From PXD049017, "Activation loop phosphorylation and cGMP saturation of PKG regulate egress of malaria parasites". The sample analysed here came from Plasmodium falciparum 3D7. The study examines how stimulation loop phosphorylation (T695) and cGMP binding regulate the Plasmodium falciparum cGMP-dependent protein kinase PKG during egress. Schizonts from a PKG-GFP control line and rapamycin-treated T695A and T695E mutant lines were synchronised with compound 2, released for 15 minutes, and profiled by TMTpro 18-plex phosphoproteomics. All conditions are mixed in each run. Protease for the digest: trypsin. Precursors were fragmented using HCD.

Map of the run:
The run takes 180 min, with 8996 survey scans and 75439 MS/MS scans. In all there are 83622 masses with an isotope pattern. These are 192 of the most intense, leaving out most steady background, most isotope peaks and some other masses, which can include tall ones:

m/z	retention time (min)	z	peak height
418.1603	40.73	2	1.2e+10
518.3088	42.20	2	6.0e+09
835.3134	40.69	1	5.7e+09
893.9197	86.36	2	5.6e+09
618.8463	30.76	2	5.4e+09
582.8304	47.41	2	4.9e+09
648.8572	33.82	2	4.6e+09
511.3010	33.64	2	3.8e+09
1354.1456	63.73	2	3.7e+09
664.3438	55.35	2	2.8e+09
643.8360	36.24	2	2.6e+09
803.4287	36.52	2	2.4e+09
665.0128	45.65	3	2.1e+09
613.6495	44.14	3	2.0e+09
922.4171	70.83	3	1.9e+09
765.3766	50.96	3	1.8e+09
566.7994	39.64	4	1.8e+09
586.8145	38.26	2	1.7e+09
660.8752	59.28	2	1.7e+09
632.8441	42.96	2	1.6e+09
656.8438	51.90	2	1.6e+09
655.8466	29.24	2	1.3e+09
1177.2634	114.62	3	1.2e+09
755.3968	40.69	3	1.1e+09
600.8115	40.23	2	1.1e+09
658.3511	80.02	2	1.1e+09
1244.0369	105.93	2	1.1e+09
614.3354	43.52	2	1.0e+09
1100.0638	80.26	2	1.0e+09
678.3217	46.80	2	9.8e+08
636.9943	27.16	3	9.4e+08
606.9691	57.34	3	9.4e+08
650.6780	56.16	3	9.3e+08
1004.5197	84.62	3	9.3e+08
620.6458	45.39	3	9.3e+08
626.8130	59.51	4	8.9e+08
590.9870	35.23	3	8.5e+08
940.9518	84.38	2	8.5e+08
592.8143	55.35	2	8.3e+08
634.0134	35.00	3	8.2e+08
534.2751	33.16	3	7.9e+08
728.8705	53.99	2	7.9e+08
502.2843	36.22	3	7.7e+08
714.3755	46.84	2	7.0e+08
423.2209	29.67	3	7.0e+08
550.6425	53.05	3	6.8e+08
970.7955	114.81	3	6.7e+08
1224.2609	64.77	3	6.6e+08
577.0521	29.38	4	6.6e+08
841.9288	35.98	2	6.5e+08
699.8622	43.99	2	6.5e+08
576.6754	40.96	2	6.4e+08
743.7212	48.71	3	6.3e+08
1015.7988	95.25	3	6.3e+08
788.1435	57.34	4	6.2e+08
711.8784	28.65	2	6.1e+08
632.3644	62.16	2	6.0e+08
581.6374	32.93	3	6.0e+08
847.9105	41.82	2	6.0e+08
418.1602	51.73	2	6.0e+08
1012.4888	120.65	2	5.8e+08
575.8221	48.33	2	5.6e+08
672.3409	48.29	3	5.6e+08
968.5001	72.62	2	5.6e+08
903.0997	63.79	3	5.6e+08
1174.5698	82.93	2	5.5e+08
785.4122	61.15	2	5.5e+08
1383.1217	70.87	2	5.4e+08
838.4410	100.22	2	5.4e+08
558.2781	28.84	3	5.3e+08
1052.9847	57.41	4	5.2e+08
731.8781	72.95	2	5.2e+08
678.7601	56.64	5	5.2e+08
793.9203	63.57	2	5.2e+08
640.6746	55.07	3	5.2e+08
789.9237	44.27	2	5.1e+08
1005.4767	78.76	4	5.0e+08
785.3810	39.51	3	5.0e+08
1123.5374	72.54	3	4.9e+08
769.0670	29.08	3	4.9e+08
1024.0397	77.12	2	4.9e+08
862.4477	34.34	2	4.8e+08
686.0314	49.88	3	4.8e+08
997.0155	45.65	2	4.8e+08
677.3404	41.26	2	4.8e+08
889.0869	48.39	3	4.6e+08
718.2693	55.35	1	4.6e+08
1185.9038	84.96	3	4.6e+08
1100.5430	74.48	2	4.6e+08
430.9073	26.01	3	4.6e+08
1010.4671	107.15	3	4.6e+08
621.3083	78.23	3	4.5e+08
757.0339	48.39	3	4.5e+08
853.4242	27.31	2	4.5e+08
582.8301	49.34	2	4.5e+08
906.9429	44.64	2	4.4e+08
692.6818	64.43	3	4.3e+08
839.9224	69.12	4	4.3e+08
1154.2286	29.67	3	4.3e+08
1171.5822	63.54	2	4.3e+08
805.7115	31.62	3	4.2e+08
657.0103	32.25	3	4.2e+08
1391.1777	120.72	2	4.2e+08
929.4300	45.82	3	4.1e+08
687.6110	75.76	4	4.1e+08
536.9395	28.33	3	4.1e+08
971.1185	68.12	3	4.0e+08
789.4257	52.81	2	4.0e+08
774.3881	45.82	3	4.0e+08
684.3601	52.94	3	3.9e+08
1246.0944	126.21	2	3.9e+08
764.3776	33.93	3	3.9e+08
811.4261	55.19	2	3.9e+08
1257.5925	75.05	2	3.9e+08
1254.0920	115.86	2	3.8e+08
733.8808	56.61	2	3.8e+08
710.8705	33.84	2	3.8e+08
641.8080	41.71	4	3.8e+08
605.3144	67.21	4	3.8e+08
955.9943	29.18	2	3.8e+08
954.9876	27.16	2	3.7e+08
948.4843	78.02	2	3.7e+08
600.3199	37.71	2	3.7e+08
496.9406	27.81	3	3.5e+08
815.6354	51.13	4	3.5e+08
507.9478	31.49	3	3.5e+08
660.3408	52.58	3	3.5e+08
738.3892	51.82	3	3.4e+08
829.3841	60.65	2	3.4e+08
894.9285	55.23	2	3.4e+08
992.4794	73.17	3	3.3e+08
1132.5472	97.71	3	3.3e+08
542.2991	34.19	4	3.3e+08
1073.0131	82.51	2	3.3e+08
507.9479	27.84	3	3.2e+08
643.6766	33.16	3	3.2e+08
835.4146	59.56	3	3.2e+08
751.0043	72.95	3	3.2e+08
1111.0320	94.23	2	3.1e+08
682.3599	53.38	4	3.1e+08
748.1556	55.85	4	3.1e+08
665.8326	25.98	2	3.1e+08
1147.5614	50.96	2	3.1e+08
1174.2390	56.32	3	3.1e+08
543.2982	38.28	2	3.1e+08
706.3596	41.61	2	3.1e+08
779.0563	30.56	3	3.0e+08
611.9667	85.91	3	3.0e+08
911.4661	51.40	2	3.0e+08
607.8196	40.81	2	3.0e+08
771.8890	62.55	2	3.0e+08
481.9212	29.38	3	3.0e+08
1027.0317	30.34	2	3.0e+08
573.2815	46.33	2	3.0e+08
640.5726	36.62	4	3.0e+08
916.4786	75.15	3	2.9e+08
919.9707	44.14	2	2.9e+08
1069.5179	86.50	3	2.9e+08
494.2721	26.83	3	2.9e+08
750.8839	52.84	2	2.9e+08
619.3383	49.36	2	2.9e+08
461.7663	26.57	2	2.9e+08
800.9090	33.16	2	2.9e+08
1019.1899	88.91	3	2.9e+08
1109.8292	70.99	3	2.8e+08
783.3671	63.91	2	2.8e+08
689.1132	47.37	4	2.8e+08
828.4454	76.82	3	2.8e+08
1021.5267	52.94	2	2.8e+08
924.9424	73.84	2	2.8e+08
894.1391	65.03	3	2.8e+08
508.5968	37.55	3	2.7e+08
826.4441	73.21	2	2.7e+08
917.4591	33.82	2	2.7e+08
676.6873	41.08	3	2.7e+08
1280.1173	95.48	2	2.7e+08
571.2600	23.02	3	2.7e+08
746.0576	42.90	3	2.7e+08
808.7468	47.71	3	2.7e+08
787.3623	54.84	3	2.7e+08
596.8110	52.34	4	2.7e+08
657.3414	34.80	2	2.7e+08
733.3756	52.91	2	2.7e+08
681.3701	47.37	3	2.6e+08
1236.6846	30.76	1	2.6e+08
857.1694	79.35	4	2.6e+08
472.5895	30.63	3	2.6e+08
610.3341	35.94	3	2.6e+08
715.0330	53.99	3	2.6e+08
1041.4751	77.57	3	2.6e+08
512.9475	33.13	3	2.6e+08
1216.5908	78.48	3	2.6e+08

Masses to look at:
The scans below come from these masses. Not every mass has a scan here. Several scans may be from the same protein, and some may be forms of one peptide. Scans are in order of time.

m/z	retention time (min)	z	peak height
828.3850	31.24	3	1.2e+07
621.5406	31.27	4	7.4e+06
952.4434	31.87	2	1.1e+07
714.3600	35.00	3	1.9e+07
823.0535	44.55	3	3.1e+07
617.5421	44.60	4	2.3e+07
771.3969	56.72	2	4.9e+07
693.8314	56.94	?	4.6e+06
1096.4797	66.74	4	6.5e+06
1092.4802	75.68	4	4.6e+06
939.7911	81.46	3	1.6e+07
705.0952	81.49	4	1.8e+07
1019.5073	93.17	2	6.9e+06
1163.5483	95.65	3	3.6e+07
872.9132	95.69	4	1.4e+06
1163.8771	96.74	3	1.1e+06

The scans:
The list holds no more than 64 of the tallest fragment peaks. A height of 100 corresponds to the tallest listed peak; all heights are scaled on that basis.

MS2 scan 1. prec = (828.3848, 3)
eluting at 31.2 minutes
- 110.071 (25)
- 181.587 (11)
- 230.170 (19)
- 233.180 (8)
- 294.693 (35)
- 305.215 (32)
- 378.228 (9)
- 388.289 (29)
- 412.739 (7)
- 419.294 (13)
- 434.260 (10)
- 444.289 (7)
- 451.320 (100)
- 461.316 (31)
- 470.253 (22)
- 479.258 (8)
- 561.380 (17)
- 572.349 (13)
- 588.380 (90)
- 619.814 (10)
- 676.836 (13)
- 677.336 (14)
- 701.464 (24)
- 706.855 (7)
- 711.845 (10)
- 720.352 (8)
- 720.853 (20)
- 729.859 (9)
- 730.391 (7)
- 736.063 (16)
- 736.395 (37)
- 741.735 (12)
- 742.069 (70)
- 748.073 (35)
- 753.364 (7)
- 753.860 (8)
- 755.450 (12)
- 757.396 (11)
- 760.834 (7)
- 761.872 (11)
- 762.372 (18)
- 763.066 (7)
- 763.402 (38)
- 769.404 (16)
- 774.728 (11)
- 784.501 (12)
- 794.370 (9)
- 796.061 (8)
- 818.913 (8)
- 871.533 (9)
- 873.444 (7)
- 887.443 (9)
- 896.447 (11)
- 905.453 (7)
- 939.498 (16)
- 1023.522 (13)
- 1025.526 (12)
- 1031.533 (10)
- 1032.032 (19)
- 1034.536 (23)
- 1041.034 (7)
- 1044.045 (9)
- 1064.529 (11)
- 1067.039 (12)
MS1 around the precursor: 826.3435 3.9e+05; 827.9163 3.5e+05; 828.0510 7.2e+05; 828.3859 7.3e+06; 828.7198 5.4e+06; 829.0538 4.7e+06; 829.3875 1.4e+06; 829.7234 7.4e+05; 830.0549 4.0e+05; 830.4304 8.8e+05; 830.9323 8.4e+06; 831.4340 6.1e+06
Peptide candidates:
* [TMTpro]-RQPS[Phospho]SDNANNS[Phospho]M[Oxidation]IHK[TMTpro] (0.65)
* [TMTpro]-RQPS[Phospho]S[Phospho]DNANNSM[Oxidation]IHK[TMTpro] (0.15)
* [TMTpro]-RQPSS[Phospho]DNANNS[Phospho]M[Oxidation]IHK[TMTpro] (0.05)
Peak assignments for the first candidate:
m/z 451.320: y1
m/z 588.380: y2
m/z 294.693: y2(2+)
m/z 701.464: y3
m/z 461.316: b1
m/z 784.501: y4-CH4SO
m/z 572.349: b2-NH3
m/z 755.450: b4-H3PO4
m/z 378.228: b4-H3PO4(2+)
m/z 479.258: b6-H3PO4(2+)
m/z 561.380: a2
m/z 110.071: immonium H
m/z 305.215: cleaved tag

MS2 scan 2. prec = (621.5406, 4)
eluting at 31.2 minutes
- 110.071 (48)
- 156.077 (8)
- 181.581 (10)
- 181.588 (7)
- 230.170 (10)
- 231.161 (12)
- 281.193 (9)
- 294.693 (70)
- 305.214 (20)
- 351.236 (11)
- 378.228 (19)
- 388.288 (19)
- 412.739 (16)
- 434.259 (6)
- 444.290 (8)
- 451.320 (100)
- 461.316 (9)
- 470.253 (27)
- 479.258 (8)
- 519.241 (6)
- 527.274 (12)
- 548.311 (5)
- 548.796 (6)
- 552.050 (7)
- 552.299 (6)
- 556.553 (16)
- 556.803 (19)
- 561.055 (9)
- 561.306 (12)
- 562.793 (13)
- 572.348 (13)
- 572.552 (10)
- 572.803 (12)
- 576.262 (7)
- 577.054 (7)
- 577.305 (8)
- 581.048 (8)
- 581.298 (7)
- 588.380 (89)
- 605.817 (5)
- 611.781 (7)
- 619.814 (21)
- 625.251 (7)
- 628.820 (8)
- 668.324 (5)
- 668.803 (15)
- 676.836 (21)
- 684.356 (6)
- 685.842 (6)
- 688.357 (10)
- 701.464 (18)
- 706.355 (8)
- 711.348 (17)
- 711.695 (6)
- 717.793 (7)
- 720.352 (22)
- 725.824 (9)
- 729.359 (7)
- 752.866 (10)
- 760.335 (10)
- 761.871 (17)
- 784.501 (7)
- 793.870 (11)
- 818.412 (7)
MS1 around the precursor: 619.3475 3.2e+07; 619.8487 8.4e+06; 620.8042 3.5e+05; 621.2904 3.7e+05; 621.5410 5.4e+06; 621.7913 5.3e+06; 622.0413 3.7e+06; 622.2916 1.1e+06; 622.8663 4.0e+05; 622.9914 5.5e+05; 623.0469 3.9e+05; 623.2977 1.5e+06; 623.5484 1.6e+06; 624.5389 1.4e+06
Peptide candidates:
* [TMTpro]-RQPS[Phospho]S[Phospho]DNANNSM[Oxidation]IHK[TMTpro] (0.99)
Peak assignments:
m/z 451.320: y1
m/z 588.380: y2
m/z 294.693: y2(2+)
m/z 701.464: y3
m/z 351.236: y3(2+)
m/z 461.316: b1
m/z 231.161: b1(2+)
m/z 625.251: b7(2+)
m/z 717.793: b9(2+)
m/z 784.501: y4-CH4SO
m/z 572.348: b2-NH3
m/z 378.228: b4-H3PO4(2+)
m/z 519.241: b6-H3PO4(2+)
m/z 576.262: b7-H3PO4(2+)
m/z 611.781: b8-H3PO4(2+)
m/z 668.803: b9-H3PO4(2+)
m/z 725.824: b10-H3PO4(2+)
m/z 110.071: immonium H
m/z 305.214: cleaved tag

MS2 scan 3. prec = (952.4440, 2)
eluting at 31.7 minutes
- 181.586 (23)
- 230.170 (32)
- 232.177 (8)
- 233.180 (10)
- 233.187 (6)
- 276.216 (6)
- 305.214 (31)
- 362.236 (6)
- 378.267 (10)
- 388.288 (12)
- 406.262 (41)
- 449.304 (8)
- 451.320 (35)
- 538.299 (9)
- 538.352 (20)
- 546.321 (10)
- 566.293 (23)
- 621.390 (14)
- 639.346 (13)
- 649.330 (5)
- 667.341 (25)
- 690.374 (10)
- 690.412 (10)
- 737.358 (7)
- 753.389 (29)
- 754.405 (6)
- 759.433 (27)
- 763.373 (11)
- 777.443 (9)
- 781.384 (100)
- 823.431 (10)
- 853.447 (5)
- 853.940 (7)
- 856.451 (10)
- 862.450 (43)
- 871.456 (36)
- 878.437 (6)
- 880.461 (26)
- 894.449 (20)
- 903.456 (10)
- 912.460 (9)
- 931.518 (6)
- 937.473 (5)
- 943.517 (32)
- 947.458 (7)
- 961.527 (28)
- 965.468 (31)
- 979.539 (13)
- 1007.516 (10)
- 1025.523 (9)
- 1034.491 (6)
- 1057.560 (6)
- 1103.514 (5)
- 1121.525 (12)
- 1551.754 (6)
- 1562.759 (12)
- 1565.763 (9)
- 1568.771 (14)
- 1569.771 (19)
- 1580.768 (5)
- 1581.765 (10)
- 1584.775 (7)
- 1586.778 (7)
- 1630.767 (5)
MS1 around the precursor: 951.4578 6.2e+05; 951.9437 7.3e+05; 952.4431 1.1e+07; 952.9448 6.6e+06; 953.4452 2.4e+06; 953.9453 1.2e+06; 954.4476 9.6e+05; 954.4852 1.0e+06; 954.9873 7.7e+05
Peptide candidates:
* [TMTpro]-TC[Carbamidomethyl]TNPSSS[Phospho]M[Oxidation]SK[TMTpro] (0.80)
* [TMTpro]-TC[Carbamidomethyl]TNPSS[Phospho]SM[Oxidation]SK[TMTpro] (0.15)
Peak assignments for the first candidate:
m/z 451.320: y1
m/z 538.352: y2
m/z 406.262: b1
m/z 566.293: b2
m/z 667.341: b3
m/z 781.384: b4
m/z 878.437: b5
m/z 965.468: b6
m/z 621.390: y3-CH4SO
m/z 754.405: y4-H3PO4
m/z 1025.523: y7-H3PO4
m/z 649.330: b3-H2O
m/z 763.373: b4-H2O
m/z 947.458: b6-H2O
m/z 1034.491: b7-H2O
m/z 1121.525: b8-H3PO4
m/z 378.267: a1
m/z 538.299: a2
m/z 639.346: a3
m/z 753.389: a4
m/z 937.473: a6
m/z 903.456: prec-H3PO4(2+)
m/z 305.214: cleaved tag

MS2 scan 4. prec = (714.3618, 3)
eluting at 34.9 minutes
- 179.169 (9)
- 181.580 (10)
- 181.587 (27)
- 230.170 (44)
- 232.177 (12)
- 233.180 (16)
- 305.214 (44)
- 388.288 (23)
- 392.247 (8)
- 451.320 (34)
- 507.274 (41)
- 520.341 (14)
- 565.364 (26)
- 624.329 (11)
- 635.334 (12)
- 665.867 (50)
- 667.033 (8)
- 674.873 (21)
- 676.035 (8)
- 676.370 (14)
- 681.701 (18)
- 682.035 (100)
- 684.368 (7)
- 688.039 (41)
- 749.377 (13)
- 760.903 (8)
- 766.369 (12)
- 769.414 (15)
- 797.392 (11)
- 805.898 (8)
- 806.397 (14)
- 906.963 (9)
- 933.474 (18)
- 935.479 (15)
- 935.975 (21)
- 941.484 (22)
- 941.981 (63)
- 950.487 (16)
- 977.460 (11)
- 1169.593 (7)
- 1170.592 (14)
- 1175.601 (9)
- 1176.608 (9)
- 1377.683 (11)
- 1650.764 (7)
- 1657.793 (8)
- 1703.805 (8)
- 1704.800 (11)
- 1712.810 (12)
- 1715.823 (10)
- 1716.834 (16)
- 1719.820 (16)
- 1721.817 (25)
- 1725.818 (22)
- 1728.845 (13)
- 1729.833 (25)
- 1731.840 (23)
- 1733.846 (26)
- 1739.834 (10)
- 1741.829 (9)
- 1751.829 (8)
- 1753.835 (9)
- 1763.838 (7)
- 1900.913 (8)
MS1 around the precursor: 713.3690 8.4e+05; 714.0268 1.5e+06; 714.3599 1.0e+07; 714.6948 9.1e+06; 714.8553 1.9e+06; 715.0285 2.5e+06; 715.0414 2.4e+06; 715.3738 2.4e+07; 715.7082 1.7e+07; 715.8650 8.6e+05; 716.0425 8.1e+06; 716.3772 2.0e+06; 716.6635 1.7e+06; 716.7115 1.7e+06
Peptide candidates:
* [TMTpro]-SDQNNNIRNYS[Phospho]K[TMTpro] (0.85)
* none of these (0.15)
Peak assignments:
m/z 451.320: y1
m/z 392.247: b1
m/z 507.274: b2
m/z 635.334: b3
m/z 749.377: b4
m/z 977.460: b6
m/z 520.341: y2-H3PO4
m/z 681.701: prec-H3PO4(3+)
m/z 305.214: cleaved tag

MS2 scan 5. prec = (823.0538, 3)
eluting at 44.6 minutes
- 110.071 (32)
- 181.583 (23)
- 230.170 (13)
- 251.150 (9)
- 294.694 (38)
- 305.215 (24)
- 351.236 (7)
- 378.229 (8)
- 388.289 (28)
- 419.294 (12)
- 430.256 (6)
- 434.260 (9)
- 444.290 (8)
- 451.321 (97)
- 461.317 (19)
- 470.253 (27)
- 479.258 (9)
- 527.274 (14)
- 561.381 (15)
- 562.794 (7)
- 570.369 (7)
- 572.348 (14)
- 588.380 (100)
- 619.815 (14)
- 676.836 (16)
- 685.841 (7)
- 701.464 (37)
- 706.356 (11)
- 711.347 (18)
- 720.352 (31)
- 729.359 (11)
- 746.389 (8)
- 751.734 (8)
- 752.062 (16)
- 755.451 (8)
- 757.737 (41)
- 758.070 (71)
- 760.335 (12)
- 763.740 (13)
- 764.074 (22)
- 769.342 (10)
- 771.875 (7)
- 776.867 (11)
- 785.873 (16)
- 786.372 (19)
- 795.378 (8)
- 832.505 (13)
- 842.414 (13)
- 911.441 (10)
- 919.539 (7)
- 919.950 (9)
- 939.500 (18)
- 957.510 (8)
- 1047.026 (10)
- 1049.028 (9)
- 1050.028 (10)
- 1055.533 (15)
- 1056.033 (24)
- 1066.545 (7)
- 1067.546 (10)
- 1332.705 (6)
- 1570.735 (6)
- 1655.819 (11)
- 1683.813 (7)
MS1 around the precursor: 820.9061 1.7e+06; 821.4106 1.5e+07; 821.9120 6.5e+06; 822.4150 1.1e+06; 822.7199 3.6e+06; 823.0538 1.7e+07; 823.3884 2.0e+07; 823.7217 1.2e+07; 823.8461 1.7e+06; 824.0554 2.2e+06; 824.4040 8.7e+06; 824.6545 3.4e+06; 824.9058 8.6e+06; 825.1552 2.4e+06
Against scan 2, this peptide measures about 15.99 Da lighter. The peaks in common include scan 2's b1, y1, y2, y2(2+), y3 and y3(2+).
Peptide candidates:
* [TMTpro]-RQPS[Phospho]SDNANNS[Phospho]MIHK[TMTpro] (0.85)
* [TMTpro]-RQPS[Phospho]S[Phospho]DNANNSMIHK[TMTpro] (0.10)
* [TMTpro]-RQPSS[Phospho]DNANNS[Phospho]MIHK[TMTpro] (0.05)
Peak assignments for the first candidate:
m/z 451.321: y1
m/z 588.380: y2
m/z 294.694: y2(2+)
m/z 701.464: y3
m/z 351.236: y3(2+)
m/z 832.505: y4
m/z 461.317: b1
m/z 570.369: y2-H2O
m/z 572.348: b2-NH3
m/z 755.451: b4-H3PO4
m/z 378.229: b4-H3PO4(2+)
m/z 957.510: b6-H3PO4
m/z 479.258: b6-H3PO4(2+)
m/z 685.841: b10-H3PO4(2+)
m/z 769.342: b11-H3PO4(2+)
m/z 561.381: a2
m/z 110.071: immonium H
m/z 305.215: cleaved tag

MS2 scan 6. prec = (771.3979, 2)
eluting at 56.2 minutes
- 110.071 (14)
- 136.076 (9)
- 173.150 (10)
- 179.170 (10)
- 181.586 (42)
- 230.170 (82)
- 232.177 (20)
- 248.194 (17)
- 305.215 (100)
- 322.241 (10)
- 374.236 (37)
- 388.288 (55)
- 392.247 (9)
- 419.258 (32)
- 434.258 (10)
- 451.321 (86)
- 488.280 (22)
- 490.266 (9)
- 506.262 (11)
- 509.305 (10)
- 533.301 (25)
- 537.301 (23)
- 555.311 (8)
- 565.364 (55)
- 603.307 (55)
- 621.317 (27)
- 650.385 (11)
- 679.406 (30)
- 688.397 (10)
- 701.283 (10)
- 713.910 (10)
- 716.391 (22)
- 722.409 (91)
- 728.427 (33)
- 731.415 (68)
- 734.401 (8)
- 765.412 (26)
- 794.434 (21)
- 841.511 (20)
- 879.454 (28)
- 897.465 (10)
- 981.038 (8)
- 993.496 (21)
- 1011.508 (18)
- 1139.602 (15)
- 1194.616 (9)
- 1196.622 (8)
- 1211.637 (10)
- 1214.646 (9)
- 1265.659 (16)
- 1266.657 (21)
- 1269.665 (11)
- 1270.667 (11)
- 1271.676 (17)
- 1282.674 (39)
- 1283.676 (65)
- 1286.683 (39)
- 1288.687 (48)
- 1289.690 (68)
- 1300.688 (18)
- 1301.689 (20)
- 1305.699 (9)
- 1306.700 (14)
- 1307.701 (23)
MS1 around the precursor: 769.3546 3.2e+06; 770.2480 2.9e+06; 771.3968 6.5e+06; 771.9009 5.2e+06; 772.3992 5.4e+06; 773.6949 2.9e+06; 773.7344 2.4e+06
Peptide candidates:
* [TMTpro]-NS[Phospho]DIYNK[TMTpro] (0.99)
Peak assignments:
m/z 451.321: y1
m/z 565.364: y2
m/z 728.427: y3
m/z 841.511: y4
m/z 419.258: b1
m/z 701.283: b3
m/z 488.280: b2-H3PO4
m/z 603.307: b3-H3PO4
m/z 716.391: b4-H3PO4
m/z 879.454: b5-H3PO4
m/z 993.496: b6-H3PO4
m/z 722.409: prec-H3PO4(2+)
m/z 136.076: immonium Y
m/z 305.215: cleaved tag

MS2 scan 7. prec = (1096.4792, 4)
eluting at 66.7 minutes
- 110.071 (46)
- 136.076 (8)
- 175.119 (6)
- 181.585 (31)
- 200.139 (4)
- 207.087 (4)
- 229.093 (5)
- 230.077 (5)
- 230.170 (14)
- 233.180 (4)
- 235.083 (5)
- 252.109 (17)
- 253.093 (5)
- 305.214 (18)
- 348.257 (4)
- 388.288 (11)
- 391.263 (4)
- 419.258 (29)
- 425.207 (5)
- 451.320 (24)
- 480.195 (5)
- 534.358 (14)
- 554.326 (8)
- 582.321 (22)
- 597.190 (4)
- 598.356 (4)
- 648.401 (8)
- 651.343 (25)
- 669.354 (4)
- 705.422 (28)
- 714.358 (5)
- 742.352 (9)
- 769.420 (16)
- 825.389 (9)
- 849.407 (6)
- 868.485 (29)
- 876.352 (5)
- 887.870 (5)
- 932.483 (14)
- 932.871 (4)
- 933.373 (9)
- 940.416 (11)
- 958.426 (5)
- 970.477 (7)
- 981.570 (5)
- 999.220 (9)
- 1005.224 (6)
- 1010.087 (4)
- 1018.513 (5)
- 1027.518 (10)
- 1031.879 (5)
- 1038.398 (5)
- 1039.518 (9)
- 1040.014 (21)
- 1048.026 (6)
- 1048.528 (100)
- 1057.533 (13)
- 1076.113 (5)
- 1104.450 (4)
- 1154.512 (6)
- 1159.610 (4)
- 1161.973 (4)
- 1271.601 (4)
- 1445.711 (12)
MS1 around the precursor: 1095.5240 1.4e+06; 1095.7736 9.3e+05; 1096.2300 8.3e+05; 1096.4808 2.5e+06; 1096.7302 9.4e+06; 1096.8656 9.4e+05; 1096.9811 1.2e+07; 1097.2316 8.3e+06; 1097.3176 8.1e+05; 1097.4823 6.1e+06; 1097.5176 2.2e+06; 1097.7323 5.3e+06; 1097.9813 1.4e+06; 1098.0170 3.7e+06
Peptide candidates:
* [TMTpro]-NYC[Carbamidomethyl]T[Phospho]DVDNDDDHNINDNINHNNNVNIYGNM[Oxidation]K[TMTpro] (0.90)
Peak assignments:
m/z 451.320: y1
m/z 598.356: y2
m/z 769.420: y4
m/z 932.483: y5
m/z 1159.610: y7
m/z 1040.014: y15(2+)
m/z 419.258: b1
m/z 582.321: b2
m/z 742.352: b3
m/z 1038.398: b5
m/z 534.358: y2-CH4SO
m/z 648.401: y3-CH4SO
m/z 705.422: y4-CH4SO
m/z 868.485: y5-CH4SO
m/z 981.570: y6-CH4SO
m/z 825.389: b4-H3PO4
m/z 940.416: b5-H3PO4
m/z 1154.512: b7-H3PO4
m/z 932.871: b13-H3PO4(2+)
m/z 391.263: a1
m/z 554.326: a2
m/z 714.358: a3
m/z 480.195: NHNN internal
m/z 110.071: immonium H
m/z 136.076: immonium Y
m/z 305.214: cleaved tag
m/z 933.373: b13-H3PO4(2+) M+1

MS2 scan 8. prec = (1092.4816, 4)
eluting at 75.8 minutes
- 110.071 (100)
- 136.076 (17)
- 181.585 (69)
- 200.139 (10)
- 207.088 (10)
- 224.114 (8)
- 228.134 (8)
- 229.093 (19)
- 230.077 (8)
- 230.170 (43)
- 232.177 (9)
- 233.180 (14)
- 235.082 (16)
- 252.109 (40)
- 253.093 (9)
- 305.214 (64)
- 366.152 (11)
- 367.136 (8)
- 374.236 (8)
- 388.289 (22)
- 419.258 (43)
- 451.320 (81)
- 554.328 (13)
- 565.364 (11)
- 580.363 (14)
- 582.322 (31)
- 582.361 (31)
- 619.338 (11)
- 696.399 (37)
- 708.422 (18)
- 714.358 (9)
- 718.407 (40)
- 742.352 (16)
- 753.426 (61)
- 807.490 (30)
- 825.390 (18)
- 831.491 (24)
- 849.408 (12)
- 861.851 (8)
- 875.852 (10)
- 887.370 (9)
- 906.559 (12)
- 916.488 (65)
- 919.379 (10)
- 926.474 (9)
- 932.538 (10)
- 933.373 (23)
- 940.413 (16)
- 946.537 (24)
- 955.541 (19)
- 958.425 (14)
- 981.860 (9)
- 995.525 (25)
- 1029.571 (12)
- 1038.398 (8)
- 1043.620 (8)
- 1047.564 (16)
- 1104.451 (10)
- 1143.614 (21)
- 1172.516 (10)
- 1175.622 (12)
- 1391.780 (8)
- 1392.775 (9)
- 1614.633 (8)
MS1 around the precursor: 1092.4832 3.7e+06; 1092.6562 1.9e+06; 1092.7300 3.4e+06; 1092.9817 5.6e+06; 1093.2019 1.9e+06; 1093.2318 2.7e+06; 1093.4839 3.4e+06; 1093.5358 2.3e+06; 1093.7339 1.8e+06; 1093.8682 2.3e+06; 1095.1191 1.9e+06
Against scan 7, this peptide measures about 15.99 Da lighter. Recurring here: that scan's b1, b2, b3, b5 and y1. Shifted by that mass: that scan's y2 to 582.361, y4 to 753.426, y5 to 916.488, y7 to 1143.614.
Peptide candidates:
* [TMTpro]-NYC[Carbamidomethyl]T[Phospho]DVDNDDDHNINDNINHNNNVNIYGNMK[TMTpro] (0.90)
Peak assignments:
m/z 451.320: y1
m/z 582.361: y2
m/z 696.399: y3
m/z 753.426: y4
m/z 916.488: y5
m/z 1029.571: y6
m/z 1143.614: y7
m/z 419.258: b1
m/z 582.322: b2
m/z 742.352: b3
m/z 1038.398: b5
m/z 981.860: b13(2+)
m/z 825.390: b4-H3PO4
m/z 940.413: b5-H3PO4
m/z 875.852: b12-H3PO4(2+)
m/z 554.328: a2
m/z 714.358: a3
m/z 200.139: NI-CO internal
m/z 224.114: HN-CO internal
m/z 228.134: NI internal
m/z 229.093: NN internal
m/z 230.077: DN internal
m/z 252.109: HN internal
m/z 253.093: DH internal
m/z 366.152: NHN internal
m/z 367.136: DHN internal
m/z 110.071: immonium H
m/z 136.076: immonium Y
m/z 305.214: cleaved tag

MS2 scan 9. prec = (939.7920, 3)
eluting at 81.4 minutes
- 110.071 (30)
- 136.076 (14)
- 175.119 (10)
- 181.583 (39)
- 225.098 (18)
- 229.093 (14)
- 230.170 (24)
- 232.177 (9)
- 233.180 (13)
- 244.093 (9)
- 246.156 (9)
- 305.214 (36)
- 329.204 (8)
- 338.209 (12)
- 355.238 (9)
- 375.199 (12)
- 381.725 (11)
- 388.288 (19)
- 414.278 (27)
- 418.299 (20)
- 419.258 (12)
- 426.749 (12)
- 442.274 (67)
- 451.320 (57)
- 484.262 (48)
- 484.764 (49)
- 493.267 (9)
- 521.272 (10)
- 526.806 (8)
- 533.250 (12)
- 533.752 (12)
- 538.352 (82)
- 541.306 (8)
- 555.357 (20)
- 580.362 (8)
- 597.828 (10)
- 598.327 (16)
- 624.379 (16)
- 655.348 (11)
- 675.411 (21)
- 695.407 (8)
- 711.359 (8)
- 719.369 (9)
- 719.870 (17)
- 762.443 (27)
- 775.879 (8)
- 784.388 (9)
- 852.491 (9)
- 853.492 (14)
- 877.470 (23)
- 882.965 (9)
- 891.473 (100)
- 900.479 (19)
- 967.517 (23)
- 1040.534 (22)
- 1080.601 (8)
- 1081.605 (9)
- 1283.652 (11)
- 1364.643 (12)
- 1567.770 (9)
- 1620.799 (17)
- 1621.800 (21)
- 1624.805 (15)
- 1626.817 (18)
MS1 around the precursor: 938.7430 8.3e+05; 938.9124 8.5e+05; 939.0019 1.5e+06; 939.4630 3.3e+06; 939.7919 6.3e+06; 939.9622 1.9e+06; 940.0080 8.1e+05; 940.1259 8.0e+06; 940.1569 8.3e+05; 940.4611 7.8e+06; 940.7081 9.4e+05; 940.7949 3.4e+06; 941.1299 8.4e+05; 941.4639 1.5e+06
Peptide candidates:
* [TMTpro]-HIS[Phospho]LDDINNEEIYDSHSK[TMTpro] (0.99)
Peak assignments:
m/z 451.320: y1
m/z 538.352: y2
m/z 675.411: y3
m/z 338.209: y3(2+)
m/z 762.443: y4
m/z 381.725: y4(2+)
m/z 877.470: y5
m/z 1040.534: y6
m/z 442.274: b1
m/z 555.357: b2
m/z 533.250: b6(2+)
m/z 329.204: y3-H2O(2+)
m/z 624.379: b3-H3PO4
m/z 852.491: b5-H3PO4
m/z 426.749: b5-H3PO4(2+)
m/z 967.517: b6-H3PO4
m/z 484.262: b6-H3PO4(2+)
m/z 1080.601: b7-H3PO4
m/z 597.828: b8-H3PO4(2+)
m/z 719.369: b10-H3PO4(2+)
m/z 414.278: a1
m/z 225.098: SH internal
m/z 229.093: NN internal
m/z 244.093: NE internal
m/z 110.071: immonium H
m/z 136.076: immonium Y
m/z 305.214: cleaved tag
m/z 484.764: b6-H3PO4(2+) M+1
m/z 533.752: b6(2+) M+1
m/z 1081.605: b7-H3PO4 M+1

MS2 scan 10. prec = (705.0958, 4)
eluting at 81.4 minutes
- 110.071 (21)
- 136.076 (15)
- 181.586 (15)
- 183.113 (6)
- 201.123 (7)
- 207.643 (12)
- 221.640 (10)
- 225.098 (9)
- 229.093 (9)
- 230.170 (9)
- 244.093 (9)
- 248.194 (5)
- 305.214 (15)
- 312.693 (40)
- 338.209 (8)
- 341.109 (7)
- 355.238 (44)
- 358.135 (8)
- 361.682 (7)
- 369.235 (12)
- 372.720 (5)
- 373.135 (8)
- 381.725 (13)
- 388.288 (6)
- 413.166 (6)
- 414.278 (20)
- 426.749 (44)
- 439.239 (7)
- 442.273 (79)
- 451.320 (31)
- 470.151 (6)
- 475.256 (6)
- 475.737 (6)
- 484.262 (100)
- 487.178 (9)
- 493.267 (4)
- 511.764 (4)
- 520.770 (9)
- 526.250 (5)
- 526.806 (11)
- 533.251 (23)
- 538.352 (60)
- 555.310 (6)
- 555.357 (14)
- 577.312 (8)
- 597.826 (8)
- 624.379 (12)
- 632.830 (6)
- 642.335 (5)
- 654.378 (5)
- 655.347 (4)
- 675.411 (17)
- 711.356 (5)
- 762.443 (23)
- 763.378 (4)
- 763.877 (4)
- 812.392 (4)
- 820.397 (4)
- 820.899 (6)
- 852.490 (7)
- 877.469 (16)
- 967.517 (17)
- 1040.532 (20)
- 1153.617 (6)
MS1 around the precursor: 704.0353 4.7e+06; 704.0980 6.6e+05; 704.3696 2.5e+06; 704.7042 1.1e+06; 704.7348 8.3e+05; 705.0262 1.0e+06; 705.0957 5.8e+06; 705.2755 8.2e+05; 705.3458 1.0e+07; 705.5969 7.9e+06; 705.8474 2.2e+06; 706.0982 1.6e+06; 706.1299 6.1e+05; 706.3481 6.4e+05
Same neutral mass as scan 9, in a different charge state and at about the same time. Shared peaks include scan 9's y1, y2, y3, y3(2+), y4, y4(2+), y5 and y6.
Peptide candidates:
* [TMTpro]-HIS[Phospho]LDDINNEEIYDSHSK[TMTpro] (0.99)
Peak assignments:
m/z 451.320: y1
m/z 538.352: y2
m/z 675.411: y3
m/z 338.209: y3(2+)
m/z 762.443: y4
m/z 381.725: y4(2+)
m/z 877.469: y5
m/z 439.239: y5(2+)
m/z 1040.532: y6
m/z 520.770: y6(2+)
m/z 1153.617: y7
m/z 577.312: y7(2+)
m/z 763.378: y10(2+)
m/z 820.397: y11(2+)
m/z 442.273: b1
m/z 221.640: b1(2+)
m/z 555.357: b2
m/z 361.682: b3(2+)
m/z 475.737: b5(2+)
m/z 533.251: b6(2+)
m/z 372.720: y4-H2O(2+)
m/z 511.764: y6-H2O(2+)
m/z 632.830: y8-H2O(2+)
m/z 624.379: b3-H3PO4
m/z 312.693: b3-H3PO4(2+)
m/z 369.235: b4-H3PO4(2+)
m/z 852.490: b5-H3PO4
m/z 426.749: b5-H3PO4(2+)
m/z 967.517: b6-H3PO4
m/z 484.262: b6-H3PO4(2+)
m/z 597.826: b8-H3PO4(2+)
m/z 414.278: a1
m/z 225.098: SH internal
m/z 229.093: NN internal
m/z 244.093: NE internal
m/z 358.135: NNE internal
m/z 373.135: NEE internal
m/z 487.178: NNEE internal
m/z 110.071: immonium H
m/z 136.076: immonium Y
m/z 305.214: cleaved tag
m/z 763.877: y10(2+) M+1
m/z 820.899: y11(2+) M+1

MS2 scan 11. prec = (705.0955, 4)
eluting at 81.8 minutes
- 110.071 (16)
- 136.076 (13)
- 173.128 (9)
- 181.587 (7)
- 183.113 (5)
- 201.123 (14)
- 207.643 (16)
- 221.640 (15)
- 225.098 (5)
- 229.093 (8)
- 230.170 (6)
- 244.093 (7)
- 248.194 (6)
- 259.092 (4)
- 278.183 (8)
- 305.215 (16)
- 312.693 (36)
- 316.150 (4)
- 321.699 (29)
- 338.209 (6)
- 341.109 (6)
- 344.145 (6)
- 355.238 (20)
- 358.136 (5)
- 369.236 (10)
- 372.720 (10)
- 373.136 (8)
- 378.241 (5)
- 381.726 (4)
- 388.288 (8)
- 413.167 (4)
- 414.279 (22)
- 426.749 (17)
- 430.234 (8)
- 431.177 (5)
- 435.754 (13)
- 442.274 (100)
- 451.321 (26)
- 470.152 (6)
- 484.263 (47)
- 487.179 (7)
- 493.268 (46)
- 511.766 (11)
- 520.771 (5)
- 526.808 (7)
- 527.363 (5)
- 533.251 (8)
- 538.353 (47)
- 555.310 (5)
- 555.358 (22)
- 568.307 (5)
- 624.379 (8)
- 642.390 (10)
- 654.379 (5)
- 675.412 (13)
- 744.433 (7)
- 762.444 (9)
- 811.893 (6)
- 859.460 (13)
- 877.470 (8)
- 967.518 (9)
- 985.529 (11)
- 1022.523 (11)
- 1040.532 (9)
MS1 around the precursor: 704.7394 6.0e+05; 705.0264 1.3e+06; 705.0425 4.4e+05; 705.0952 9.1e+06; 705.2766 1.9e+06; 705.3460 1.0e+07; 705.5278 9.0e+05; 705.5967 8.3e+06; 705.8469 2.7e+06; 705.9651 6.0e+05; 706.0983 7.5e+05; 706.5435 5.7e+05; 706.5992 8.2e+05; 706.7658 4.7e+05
Same precursor as scan 10 and at about the same time. A modification may sit on another residue here, which would move the fragments between the two sites. The peaks in common include that scan's b1, b1(2+), b2, y1, y2, y3 and y3(2+).
Peptide candidates:
* [TMTpro]-HISLDDINNEEIYDS[Phospho]HSK[TMTpro] (0.90)
* [TMTpro]-HIS[Phospho]LDDINNEEIYDSHSK[TMTpro] (0.10)
Peak assignments for the first candidate:
m/z 451.321: y1
m/z 538.353: y2
m/z 675.412: y3
m/z 338.209: y3(2+)
m/z 442.274: b1
m/z 221.640: b1(2+)
m/z 555.358: b2
m/z 278.183: b2(2+)
m/z 642.390: b3
m/z 321.699: b3(2+)
m/z 378.241: b4(2+)
m/z 435.754: b5(2+)
m/z 985.529: b6
m/z 493.268: b6(2+)
m/z 744.433: y4-H3PO4
m/z 372.720: y4-H3PO4(2+)
m/z 859.460: y5-H3PO4
m/z 430.234: y5-H3PO4(2+)
m/z 1022.523: y6-H3PO4
m/z 511.766: y6-H3PO4(2+)
m/z 568.307: y7-H3PO4(2+)
m/z 624.379: b3-H2O
m/z 312.693: b3-H2O(2+)
m/z 369.236: b4-H2O(2+)
m/z 426.749: b5-H2O(2+)
m/z 967.518: b6-H2O
m/z 484.263: b6-H2O(2+)
m/z 414.279: a1
m/z 527.363: a2
m/z 173.128: IS-CO internal
m/z 183.113: IS-H2O internal
m/z 201.123: IS internal
m/z 225.098: HS internal
m/z 229.093: NN internal
m/z 244.093: NE internal
m/z 259.092: EE internal
m/z 316.150: SLD internal
m/z 344.145: LDD internal
m/z 358.136: NNE internal
m/z 373.136: NEE internal
m/z 431.177: SLDD internal
m/z 487.179: NNEE internal
m/z 110.071: immonium H
m/z 136.076: immonium Y
m/z 305.215: cleaved tag

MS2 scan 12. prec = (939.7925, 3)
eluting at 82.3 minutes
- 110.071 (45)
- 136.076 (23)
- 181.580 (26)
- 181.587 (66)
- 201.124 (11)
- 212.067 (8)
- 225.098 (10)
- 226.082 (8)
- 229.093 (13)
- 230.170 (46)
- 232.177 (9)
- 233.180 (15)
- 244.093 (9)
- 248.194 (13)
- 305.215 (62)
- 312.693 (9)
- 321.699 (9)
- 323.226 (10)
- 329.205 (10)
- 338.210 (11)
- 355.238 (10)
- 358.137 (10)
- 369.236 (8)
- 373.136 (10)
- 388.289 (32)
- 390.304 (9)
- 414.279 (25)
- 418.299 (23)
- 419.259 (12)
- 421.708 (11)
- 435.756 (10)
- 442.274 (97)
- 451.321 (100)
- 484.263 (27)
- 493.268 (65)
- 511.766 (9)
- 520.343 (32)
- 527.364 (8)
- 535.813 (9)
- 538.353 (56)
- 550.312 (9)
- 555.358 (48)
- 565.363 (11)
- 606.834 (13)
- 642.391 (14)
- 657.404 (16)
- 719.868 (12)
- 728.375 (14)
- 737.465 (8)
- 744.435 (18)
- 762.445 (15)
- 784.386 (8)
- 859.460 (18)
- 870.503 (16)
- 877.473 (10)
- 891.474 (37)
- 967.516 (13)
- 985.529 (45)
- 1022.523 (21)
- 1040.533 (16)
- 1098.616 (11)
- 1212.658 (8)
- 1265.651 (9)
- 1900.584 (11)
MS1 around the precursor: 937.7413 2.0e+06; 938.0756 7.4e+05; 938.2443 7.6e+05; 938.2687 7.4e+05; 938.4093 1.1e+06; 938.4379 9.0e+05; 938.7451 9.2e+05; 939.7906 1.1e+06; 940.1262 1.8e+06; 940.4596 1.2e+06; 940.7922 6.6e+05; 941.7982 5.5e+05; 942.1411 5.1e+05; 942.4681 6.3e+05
Same precursor as scan 9. A modification may sit on another residue here, which would move the fragments between the two sites. Shared peaks include that scan's b1, b2, y1, y2 and y3(2+).
Peptide candidates:
* [TMTpro]-HISLDDINNEEIYDS[Phospho]HSK[TMTpro] (0.60)
* [TMTpro]-HISLDDINNEEIYDSHS[Phospho]K[TMTpro] (0.35)
Peak assignments for the first candidate:
m/z 451.321: y1
m/z 538.353: y2
m/z 338.210: y3(2+)
m/z 421.708: y4(2+)
m/z 442.274: b1
m/z 555.358: b2
m/z 642.391: b3
m/z 321.699: b3(2+)
m/z 870.503: b5
m/z 435.756: b5(2+)
m/z 985.529: b6
m/z 493.268: b6(2+)
m/z 1098.616: b7
m/z 1212.658: b8
m/z 606.834: b8(2+)
m/z 728.375: b10(2+)
m/z 520.343: y2-H2O
m/z 657.404: y3-H2O
m/z 329.205: y3-H2O(2+)
m/z 744.435: y4-H3PO4
m/z 859.460: y5-H3PO4
m/z 1022.523: y6-H3PO4
m/z 511.766: y6-H3PO4(2+)
m/z 312.693: b3-H2O(2+)
m/z 737.465: b4-H2O
m/z 369.236: b4-H2O(2+)
m/z 967.516: b6-H2O
m/z 484.263: b6-H2O(2+)
m/z 719.868: b10-NH3(2+)
m/z 784.386: b11-NH3(2+)
m/z 414.279: a1
m/z 527.364: a2
m/z 201.124: IS internal
m/z 225.098: HS internal
m/z 226.082: NE-H2O internal
m/z 229.093: NN internal
m/z 244.093: NE internal
m/z 358.137: NNE internal
m/z 373.136: NEE internal
m/z 110.071: immonium H
m/z 136.076: immonium Y
m/z 305.215: cleaved tag

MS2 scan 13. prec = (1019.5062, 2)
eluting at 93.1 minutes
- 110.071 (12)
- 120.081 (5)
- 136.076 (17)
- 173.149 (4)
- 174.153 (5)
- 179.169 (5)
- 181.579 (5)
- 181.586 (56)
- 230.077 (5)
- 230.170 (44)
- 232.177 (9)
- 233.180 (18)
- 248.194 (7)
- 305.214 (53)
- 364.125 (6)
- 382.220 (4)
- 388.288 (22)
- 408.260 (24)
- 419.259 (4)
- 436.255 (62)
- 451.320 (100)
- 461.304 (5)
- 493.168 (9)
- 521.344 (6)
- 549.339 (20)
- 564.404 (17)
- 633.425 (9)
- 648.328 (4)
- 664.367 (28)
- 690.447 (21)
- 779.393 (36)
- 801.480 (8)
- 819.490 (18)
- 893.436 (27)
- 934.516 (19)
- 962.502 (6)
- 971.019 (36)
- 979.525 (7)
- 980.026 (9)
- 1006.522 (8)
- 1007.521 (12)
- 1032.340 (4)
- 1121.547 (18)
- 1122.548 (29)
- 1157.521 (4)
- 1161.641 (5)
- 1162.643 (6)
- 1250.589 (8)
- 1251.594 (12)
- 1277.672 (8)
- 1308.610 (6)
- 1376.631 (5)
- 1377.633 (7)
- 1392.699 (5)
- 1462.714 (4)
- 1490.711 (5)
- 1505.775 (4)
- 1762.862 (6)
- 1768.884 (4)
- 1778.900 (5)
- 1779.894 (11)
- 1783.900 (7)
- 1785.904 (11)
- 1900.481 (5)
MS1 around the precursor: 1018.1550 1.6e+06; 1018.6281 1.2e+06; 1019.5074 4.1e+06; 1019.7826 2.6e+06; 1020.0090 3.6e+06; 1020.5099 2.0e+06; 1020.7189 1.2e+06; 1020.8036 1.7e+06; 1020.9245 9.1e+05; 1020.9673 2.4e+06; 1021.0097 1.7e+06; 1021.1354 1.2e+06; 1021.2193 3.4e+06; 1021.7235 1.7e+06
Peptide candidates:
* [TMTpro]-MIDDNIDEGS[Phospho]IK[TMTpro] (0.99)
Peak assignments:
m/z 451.320: y1
m/z 564.404: y2
m/z 436.255: b1
m/z 549.339: b2
m/z 664.367: b3
m/z 779.393: b4
m/z 893.436: b5
m/z 1006.522: b6
m/z 1121.547: b7
m/z 1250.589: b8
m/z 633.425: y3-H3PO4
m/z 690.447: y4-H3PO4
m/z 819.490: y5-H3PO4
m/z 934.516: y6-H3PO4
m/z 1161.641: y8-H3PO4
m/z 1376.631: b10-H3PO4
m/z 408.260: a1
m/z 521.344: a2
m/z 230.077: DN internal
m/z 305.214: cleaved tag
m/z 1162.643: y8-H3PO4 M+1
m/z 1251.594: b8 M+1
m/z 1377.633: b10-H3PO4 M+1

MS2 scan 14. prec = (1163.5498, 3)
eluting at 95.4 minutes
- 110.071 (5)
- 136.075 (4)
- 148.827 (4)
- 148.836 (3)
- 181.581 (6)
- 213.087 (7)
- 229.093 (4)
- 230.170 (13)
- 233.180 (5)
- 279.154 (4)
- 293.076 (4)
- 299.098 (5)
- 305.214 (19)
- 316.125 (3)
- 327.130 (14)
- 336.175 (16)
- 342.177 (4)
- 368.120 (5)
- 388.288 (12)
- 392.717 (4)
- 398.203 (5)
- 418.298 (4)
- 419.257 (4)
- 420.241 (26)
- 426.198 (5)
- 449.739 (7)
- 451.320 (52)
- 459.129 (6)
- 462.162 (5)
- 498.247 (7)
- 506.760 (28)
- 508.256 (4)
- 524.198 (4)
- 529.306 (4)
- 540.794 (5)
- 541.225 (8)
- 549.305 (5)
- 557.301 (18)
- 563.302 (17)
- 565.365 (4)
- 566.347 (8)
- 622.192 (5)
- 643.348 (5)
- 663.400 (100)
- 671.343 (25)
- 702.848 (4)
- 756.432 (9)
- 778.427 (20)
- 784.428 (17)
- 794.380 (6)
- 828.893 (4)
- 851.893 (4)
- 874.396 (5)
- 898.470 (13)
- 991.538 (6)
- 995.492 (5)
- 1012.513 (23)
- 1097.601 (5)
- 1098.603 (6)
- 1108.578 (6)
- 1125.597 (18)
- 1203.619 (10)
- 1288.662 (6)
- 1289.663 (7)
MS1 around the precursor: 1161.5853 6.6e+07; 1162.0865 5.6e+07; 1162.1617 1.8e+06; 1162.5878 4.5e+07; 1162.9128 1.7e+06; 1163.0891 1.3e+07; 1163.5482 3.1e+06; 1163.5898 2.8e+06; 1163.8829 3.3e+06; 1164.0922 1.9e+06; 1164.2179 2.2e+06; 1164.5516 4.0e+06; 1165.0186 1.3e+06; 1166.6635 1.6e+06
Peptide candidates:
* [TMTpro]-DHNINNIYDS[Phospho]NC[Carbamidomethyl]LLTNPDNVDPDK[TMTpro] (0.60)
* [TMTpro]-DHNINNIYDSNC[Carbamidomethyl]LLT[Phospho]NPDNVDPDK[TMTpro] (0.35)
Peak assignments for the first candidate:
m/z 451.320: y1
m/z 566.347: y2
m/z 663.400: y3
m/z 778.427: y4
m/z 991.538: y6
m/z 1203.619: y8
m/z 420.241: b1
m/z 557.301: b2
m/z 279.154: b2(2+)
m/z 671.343: b3
m/z 336.175: b3(2+)
m/z 784.428: b4
m/z 392.717: b4(2+)
m/z 898.470: b5
m/z 449.739: b5(2+)
m/z 1012.513: b6
m/z 506.760: b6(2+)
m/z 1125.597: b7
m/z 563.302: b7(2+)
m/z 1288.662: b8
m/z 995.492: b6-NH3
m/z 498.247: b6-NH3(2+)
m/z 1108.578: b7-NH3
m/z 529.306: a2
m/z 643.348: a3
m/z 756.432: a4
m/z 1097.601: a7
m/z 213.087: PD internal
m/z 229.093: NN internal
m/z 327.130: NPD internal
m/z 342.177: NIN internal
m/z 426.198: PDNV internal
m/z 541.225: PDNVD internal
m/z 110.071: immonium H
m/z 136.075: immonium Y
m/z 305.214: cleaved tag
m/z 1098.603: a7 M+1
m/z 1289.663: b8 M+1

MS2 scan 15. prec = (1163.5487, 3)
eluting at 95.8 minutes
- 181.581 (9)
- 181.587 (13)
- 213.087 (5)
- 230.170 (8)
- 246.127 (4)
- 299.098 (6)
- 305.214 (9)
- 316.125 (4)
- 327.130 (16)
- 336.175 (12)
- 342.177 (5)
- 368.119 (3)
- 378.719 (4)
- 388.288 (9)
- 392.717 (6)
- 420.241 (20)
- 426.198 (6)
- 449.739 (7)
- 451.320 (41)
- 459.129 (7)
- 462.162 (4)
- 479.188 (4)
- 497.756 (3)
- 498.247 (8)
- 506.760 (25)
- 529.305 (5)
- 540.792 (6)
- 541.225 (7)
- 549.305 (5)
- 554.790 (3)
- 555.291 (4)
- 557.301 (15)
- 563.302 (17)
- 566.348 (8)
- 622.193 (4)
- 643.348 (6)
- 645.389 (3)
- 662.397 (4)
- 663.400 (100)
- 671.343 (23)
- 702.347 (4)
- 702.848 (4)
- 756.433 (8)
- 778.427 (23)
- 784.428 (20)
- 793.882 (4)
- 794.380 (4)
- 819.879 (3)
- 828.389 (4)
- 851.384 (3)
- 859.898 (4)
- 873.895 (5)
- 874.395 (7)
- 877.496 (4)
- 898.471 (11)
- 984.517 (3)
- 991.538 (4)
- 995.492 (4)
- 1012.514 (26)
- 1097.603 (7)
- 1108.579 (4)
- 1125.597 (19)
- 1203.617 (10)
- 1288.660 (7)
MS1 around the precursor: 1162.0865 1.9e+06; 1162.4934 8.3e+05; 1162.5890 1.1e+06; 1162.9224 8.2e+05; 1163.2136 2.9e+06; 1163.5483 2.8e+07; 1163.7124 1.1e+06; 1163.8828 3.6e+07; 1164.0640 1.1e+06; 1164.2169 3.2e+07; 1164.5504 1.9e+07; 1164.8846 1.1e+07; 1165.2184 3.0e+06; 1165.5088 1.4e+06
Peptide candidates:
* [TMTpro]-DHNINNIYDS[Phospho]NC[Carbamidomethyl]LLTNPDNVDPDK[TMTpro] (0.98)
Peak assignments:
m/z 451.320: y1
m/z 566.348: y2
m/z 663.400: y3
m/z 778.427: y4
m/z 877.496: y5
m/z 991.538: y6
m/z 1203.617: y8
m/z 420.241: b1
m/z 557.301: b2
m/z 671.343: b3
m/z 336.175: b3(2+)
m/z 784.428: b4
m/z 392.717: b4(2+)
m/z 898.471: b5
m/z 449.739: b5(2+)
m/z 1012.514: b6
m/z 506.760: b6(2+)
m/z 1125.597: b7
m/z 563.302: b7(2+)
m/z 1288.660: b8
m/z 702.347: b9(2+)
m/z 645.389: y3-H2O
m/z 995.492: b6-NH3
m/z 497.756: b6-H2O(2+)
m/z 498.247: b6-NH3(2+)
m/z 1108.579: b7-NH3
m/z 554.790: b7-NH3(2+)
m/z 793.882: b11-H3PO4(2+)
m/z 873.895: b12-H3PO4(2+)
m/z 529.305: a2
m/z 643.348: a3
m/z 756.433: a4
m/z 984.517: a6
m/z 1097.603: a7
m/z 213.087: PD internal
m/z 327.130: NPD internal
m/z 342.177: NIN internal
m/z 426.198: PDNV internal
m/z 541.225: PDNVD internal
m/z 305.214: cleaved tag
m/z 555.291: b7-NH3(2+) M+1
m/z 702.848: b9(2+) M+1
m/z 794.380: b11-H3PO4(2+) M+1
m/z 874.395: b12-H3PO4(2+) M+1

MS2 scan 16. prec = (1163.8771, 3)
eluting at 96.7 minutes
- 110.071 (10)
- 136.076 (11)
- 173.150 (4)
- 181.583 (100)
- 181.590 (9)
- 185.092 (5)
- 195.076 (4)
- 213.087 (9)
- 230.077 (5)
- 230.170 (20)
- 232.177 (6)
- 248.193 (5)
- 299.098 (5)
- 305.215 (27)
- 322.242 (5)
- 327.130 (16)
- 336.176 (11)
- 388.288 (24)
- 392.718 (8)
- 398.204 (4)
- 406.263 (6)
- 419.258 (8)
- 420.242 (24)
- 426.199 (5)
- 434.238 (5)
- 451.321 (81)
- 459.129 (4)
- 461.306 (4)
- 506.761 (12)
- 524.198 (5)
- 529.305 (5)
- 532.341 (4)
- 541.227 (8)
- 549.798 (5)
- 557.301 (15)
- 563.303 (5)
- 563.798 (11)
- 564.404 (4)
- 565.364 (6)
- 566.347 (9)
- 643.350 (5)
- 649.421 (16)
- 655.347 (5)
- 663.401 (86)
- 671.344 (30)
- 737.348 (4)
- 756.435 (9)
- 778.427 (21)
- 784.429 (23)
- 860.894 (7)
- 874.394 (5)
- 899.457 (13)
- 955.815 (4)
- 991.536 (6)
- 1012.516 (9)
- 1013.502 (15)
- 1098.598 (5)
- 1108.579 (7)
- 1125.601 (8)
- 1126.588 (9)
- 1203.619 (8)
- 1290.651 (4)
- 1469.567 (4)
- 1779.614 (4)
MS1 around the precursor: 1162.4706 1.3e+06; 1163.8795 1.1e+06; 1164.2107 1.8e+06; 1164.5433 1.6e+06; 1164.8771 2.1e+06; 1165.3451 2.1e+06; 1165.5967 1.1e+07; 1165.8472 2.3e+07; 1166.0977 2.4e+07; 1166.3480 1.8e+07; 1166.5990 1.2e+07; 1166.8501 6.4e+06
Peptide candidates:
* [TMTpro]-DHNINNIYDS[Phospho]NC[Carbamidomethyl]LLTNPDNVDPDK[TMTpro] as its M+1 isotope (0.30)
* [TMTpro]-DHNIN[Deamidated]NIY[Phospho]DSNC[Carbamidomethyl]LLTNPDNVDPDK[TMTpro] (0.20)
* [TMTpro]-DHNINNIY[Phospho]DSN[Deamidated]C[Carbamidomethyl]LLTNPDNVDPDK[TMTpro] (0.15)
* [TMTpro]-DHNINNIYDSNC[Carbamidomethyl]LLT[Phospho]NPDNVDPDK[TMTpro] as its M+1 isotope (0.10)
* none of these (0.25)
Peak assignments for the first candidate:
m/z 451.321: y1
m/z 566.347: y2
m/z 663.401: y3
m/z 778.427: y4
m/z 991.536: y6
m/z 1203.619: y8
m/z 420.242: b1
m/z 557.301: b2
m/z 671.344: b3
m/z 336.176: b3(2+)
m/z 784.429: b4
m/z 392.718: b4(2+)
m/z 1012.516: b6
m/z 506.761: b6(2+)
m/z 1125.601: b7
m/z 563.303: b7(2+)
m/z 1108.579: b7-NH3
m/z 529.305: a2
m/z 643.350: a3
m/z 756.435: a4
m/z 185.092: PD-CO internal
m/z 213.087: PD internal
m/z 230.077: DN internal
m/z 327.130: NPD internal
m/z 426.199: PDNV internal
m/z 541.227: PDNVD internal
m/z 110.071: immonium H
m/z 136.076: immonium Y
m/z 305.215: cleaved tag

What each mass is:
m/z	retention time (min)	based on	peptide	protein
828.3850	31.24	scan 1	[TMTpro]-RQPS[Phospho]SDNANNS[Phospho]M[Oxidation]IHK[TMTpro] (site uncertain)	Uncharacterized protein (Q8IEJ4)
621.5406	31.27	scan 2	[TMTpro]-RQPS[Phospho]S[Phospho]DNANNSM[Oxidation]IHK[TMTpro]	Uncharacterized protein (Q8IEJ4)
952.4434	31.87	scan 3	[TMTpro]-TC[Carbamidomethyl]TNPSSS[Phospho]M[Oxidation]SK[TMTpro] (site uncertain)	Uncharacterized protein (Q8IEJ4)
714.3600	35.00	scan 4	[TMTpro]-SDQNNNIRNYS[Phospho]K[TMTpro]	Uncharacterized protein (Q8IEJ4)
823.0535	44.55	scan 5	[TMTpro]-RQPS[Phospho]SDNANNS[Phospho]MIHK[TMTpro] (site uncertain)	Uncharacterized protein (Q8IEJ4)
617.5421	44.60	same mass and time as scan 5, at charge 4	[TMTpro]-RQPS[Phospho]SDNANNS[Phospho]MIHK[TMTpro] (site uncertain)	Uncharacterized protein (Q8IEJ4)
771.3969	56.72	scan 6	[TMTpro]-NS[Phospho]DIYNK[TMTpro]	Uncharacterized protein (Q8IEJ4)
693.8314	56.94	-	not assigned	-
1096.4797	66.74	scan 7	[TMTpro]-NYC[Carbamidomethyl]T[Phospho]DVDNDDDHNINDNINHNNNVNIYGNM[Oxidation]K[TMTpro]	Uncharacterized protein (Q8IEJ4)
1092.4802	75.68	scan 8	[TMTpro]-NYC[Carbamidomethyl]T[Phospho]DVDNDDDHNINDNINHNNNVNIYGNMK[TMTpro]	Uncharacterized protein (Q8IEJ4)
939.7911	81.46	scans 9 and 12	[TMTpro]-HIS[Phospho]LDDINNEEIYDSHSK[TMTpro]	Uncharacterized protein (Q8IEJ4)
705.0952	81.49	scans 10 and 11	[TMTpro]-HIS[Phospho]LDDINNEEIYDSHSK[TMTpro]	Uncharacterized protein (Q8IEJ4)
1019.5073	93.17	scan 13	[TMTpro]-MIDDNIDEGS[Phospho]IK[TMTpro]	Uncharacterized protein (Q8IEJ4)
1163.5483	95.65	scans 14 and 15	[TMTpro]-DHNINNIYDS[Phospho]NC[Carbamidomethyl]LLTNPDNVDPDK[TMTpro]	Uncharacterized protein (Q8IEJ4)
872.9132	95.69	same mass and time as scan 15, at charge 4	[TMTpro]-DHNINNIYDS[Phospho]NC[Carbamidomethyl]LLTNPDNVDPDK[TMTpro]	Uncharacterized protein (Q8IEJ4)
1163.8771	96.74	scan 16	[TMTpro]-DHNINNIYDS[Phospho]NC[Carbamidomethyl]LLTNPDNVDPDK[TMTpro] as its M+1 isotope (only a guess)	Uncharacterized protein (Q8IEJ4), if the peptide is right

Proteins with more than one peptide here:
- Scans 1, 2, 3, 4, 5, 6, 7, 8, 9, 10, 11, 12, 13, 14 and 15: 8 peptides of Uncharacterized protein (PF3D7_1312800, Q8IEJ4). These scans cover residues 112-135, 553-583, 719-729, 789-795, 1478-1492, 1553-1570, 1701-1712 and 1780-1791 of its 2361 residues. Scan 16 may belong here too.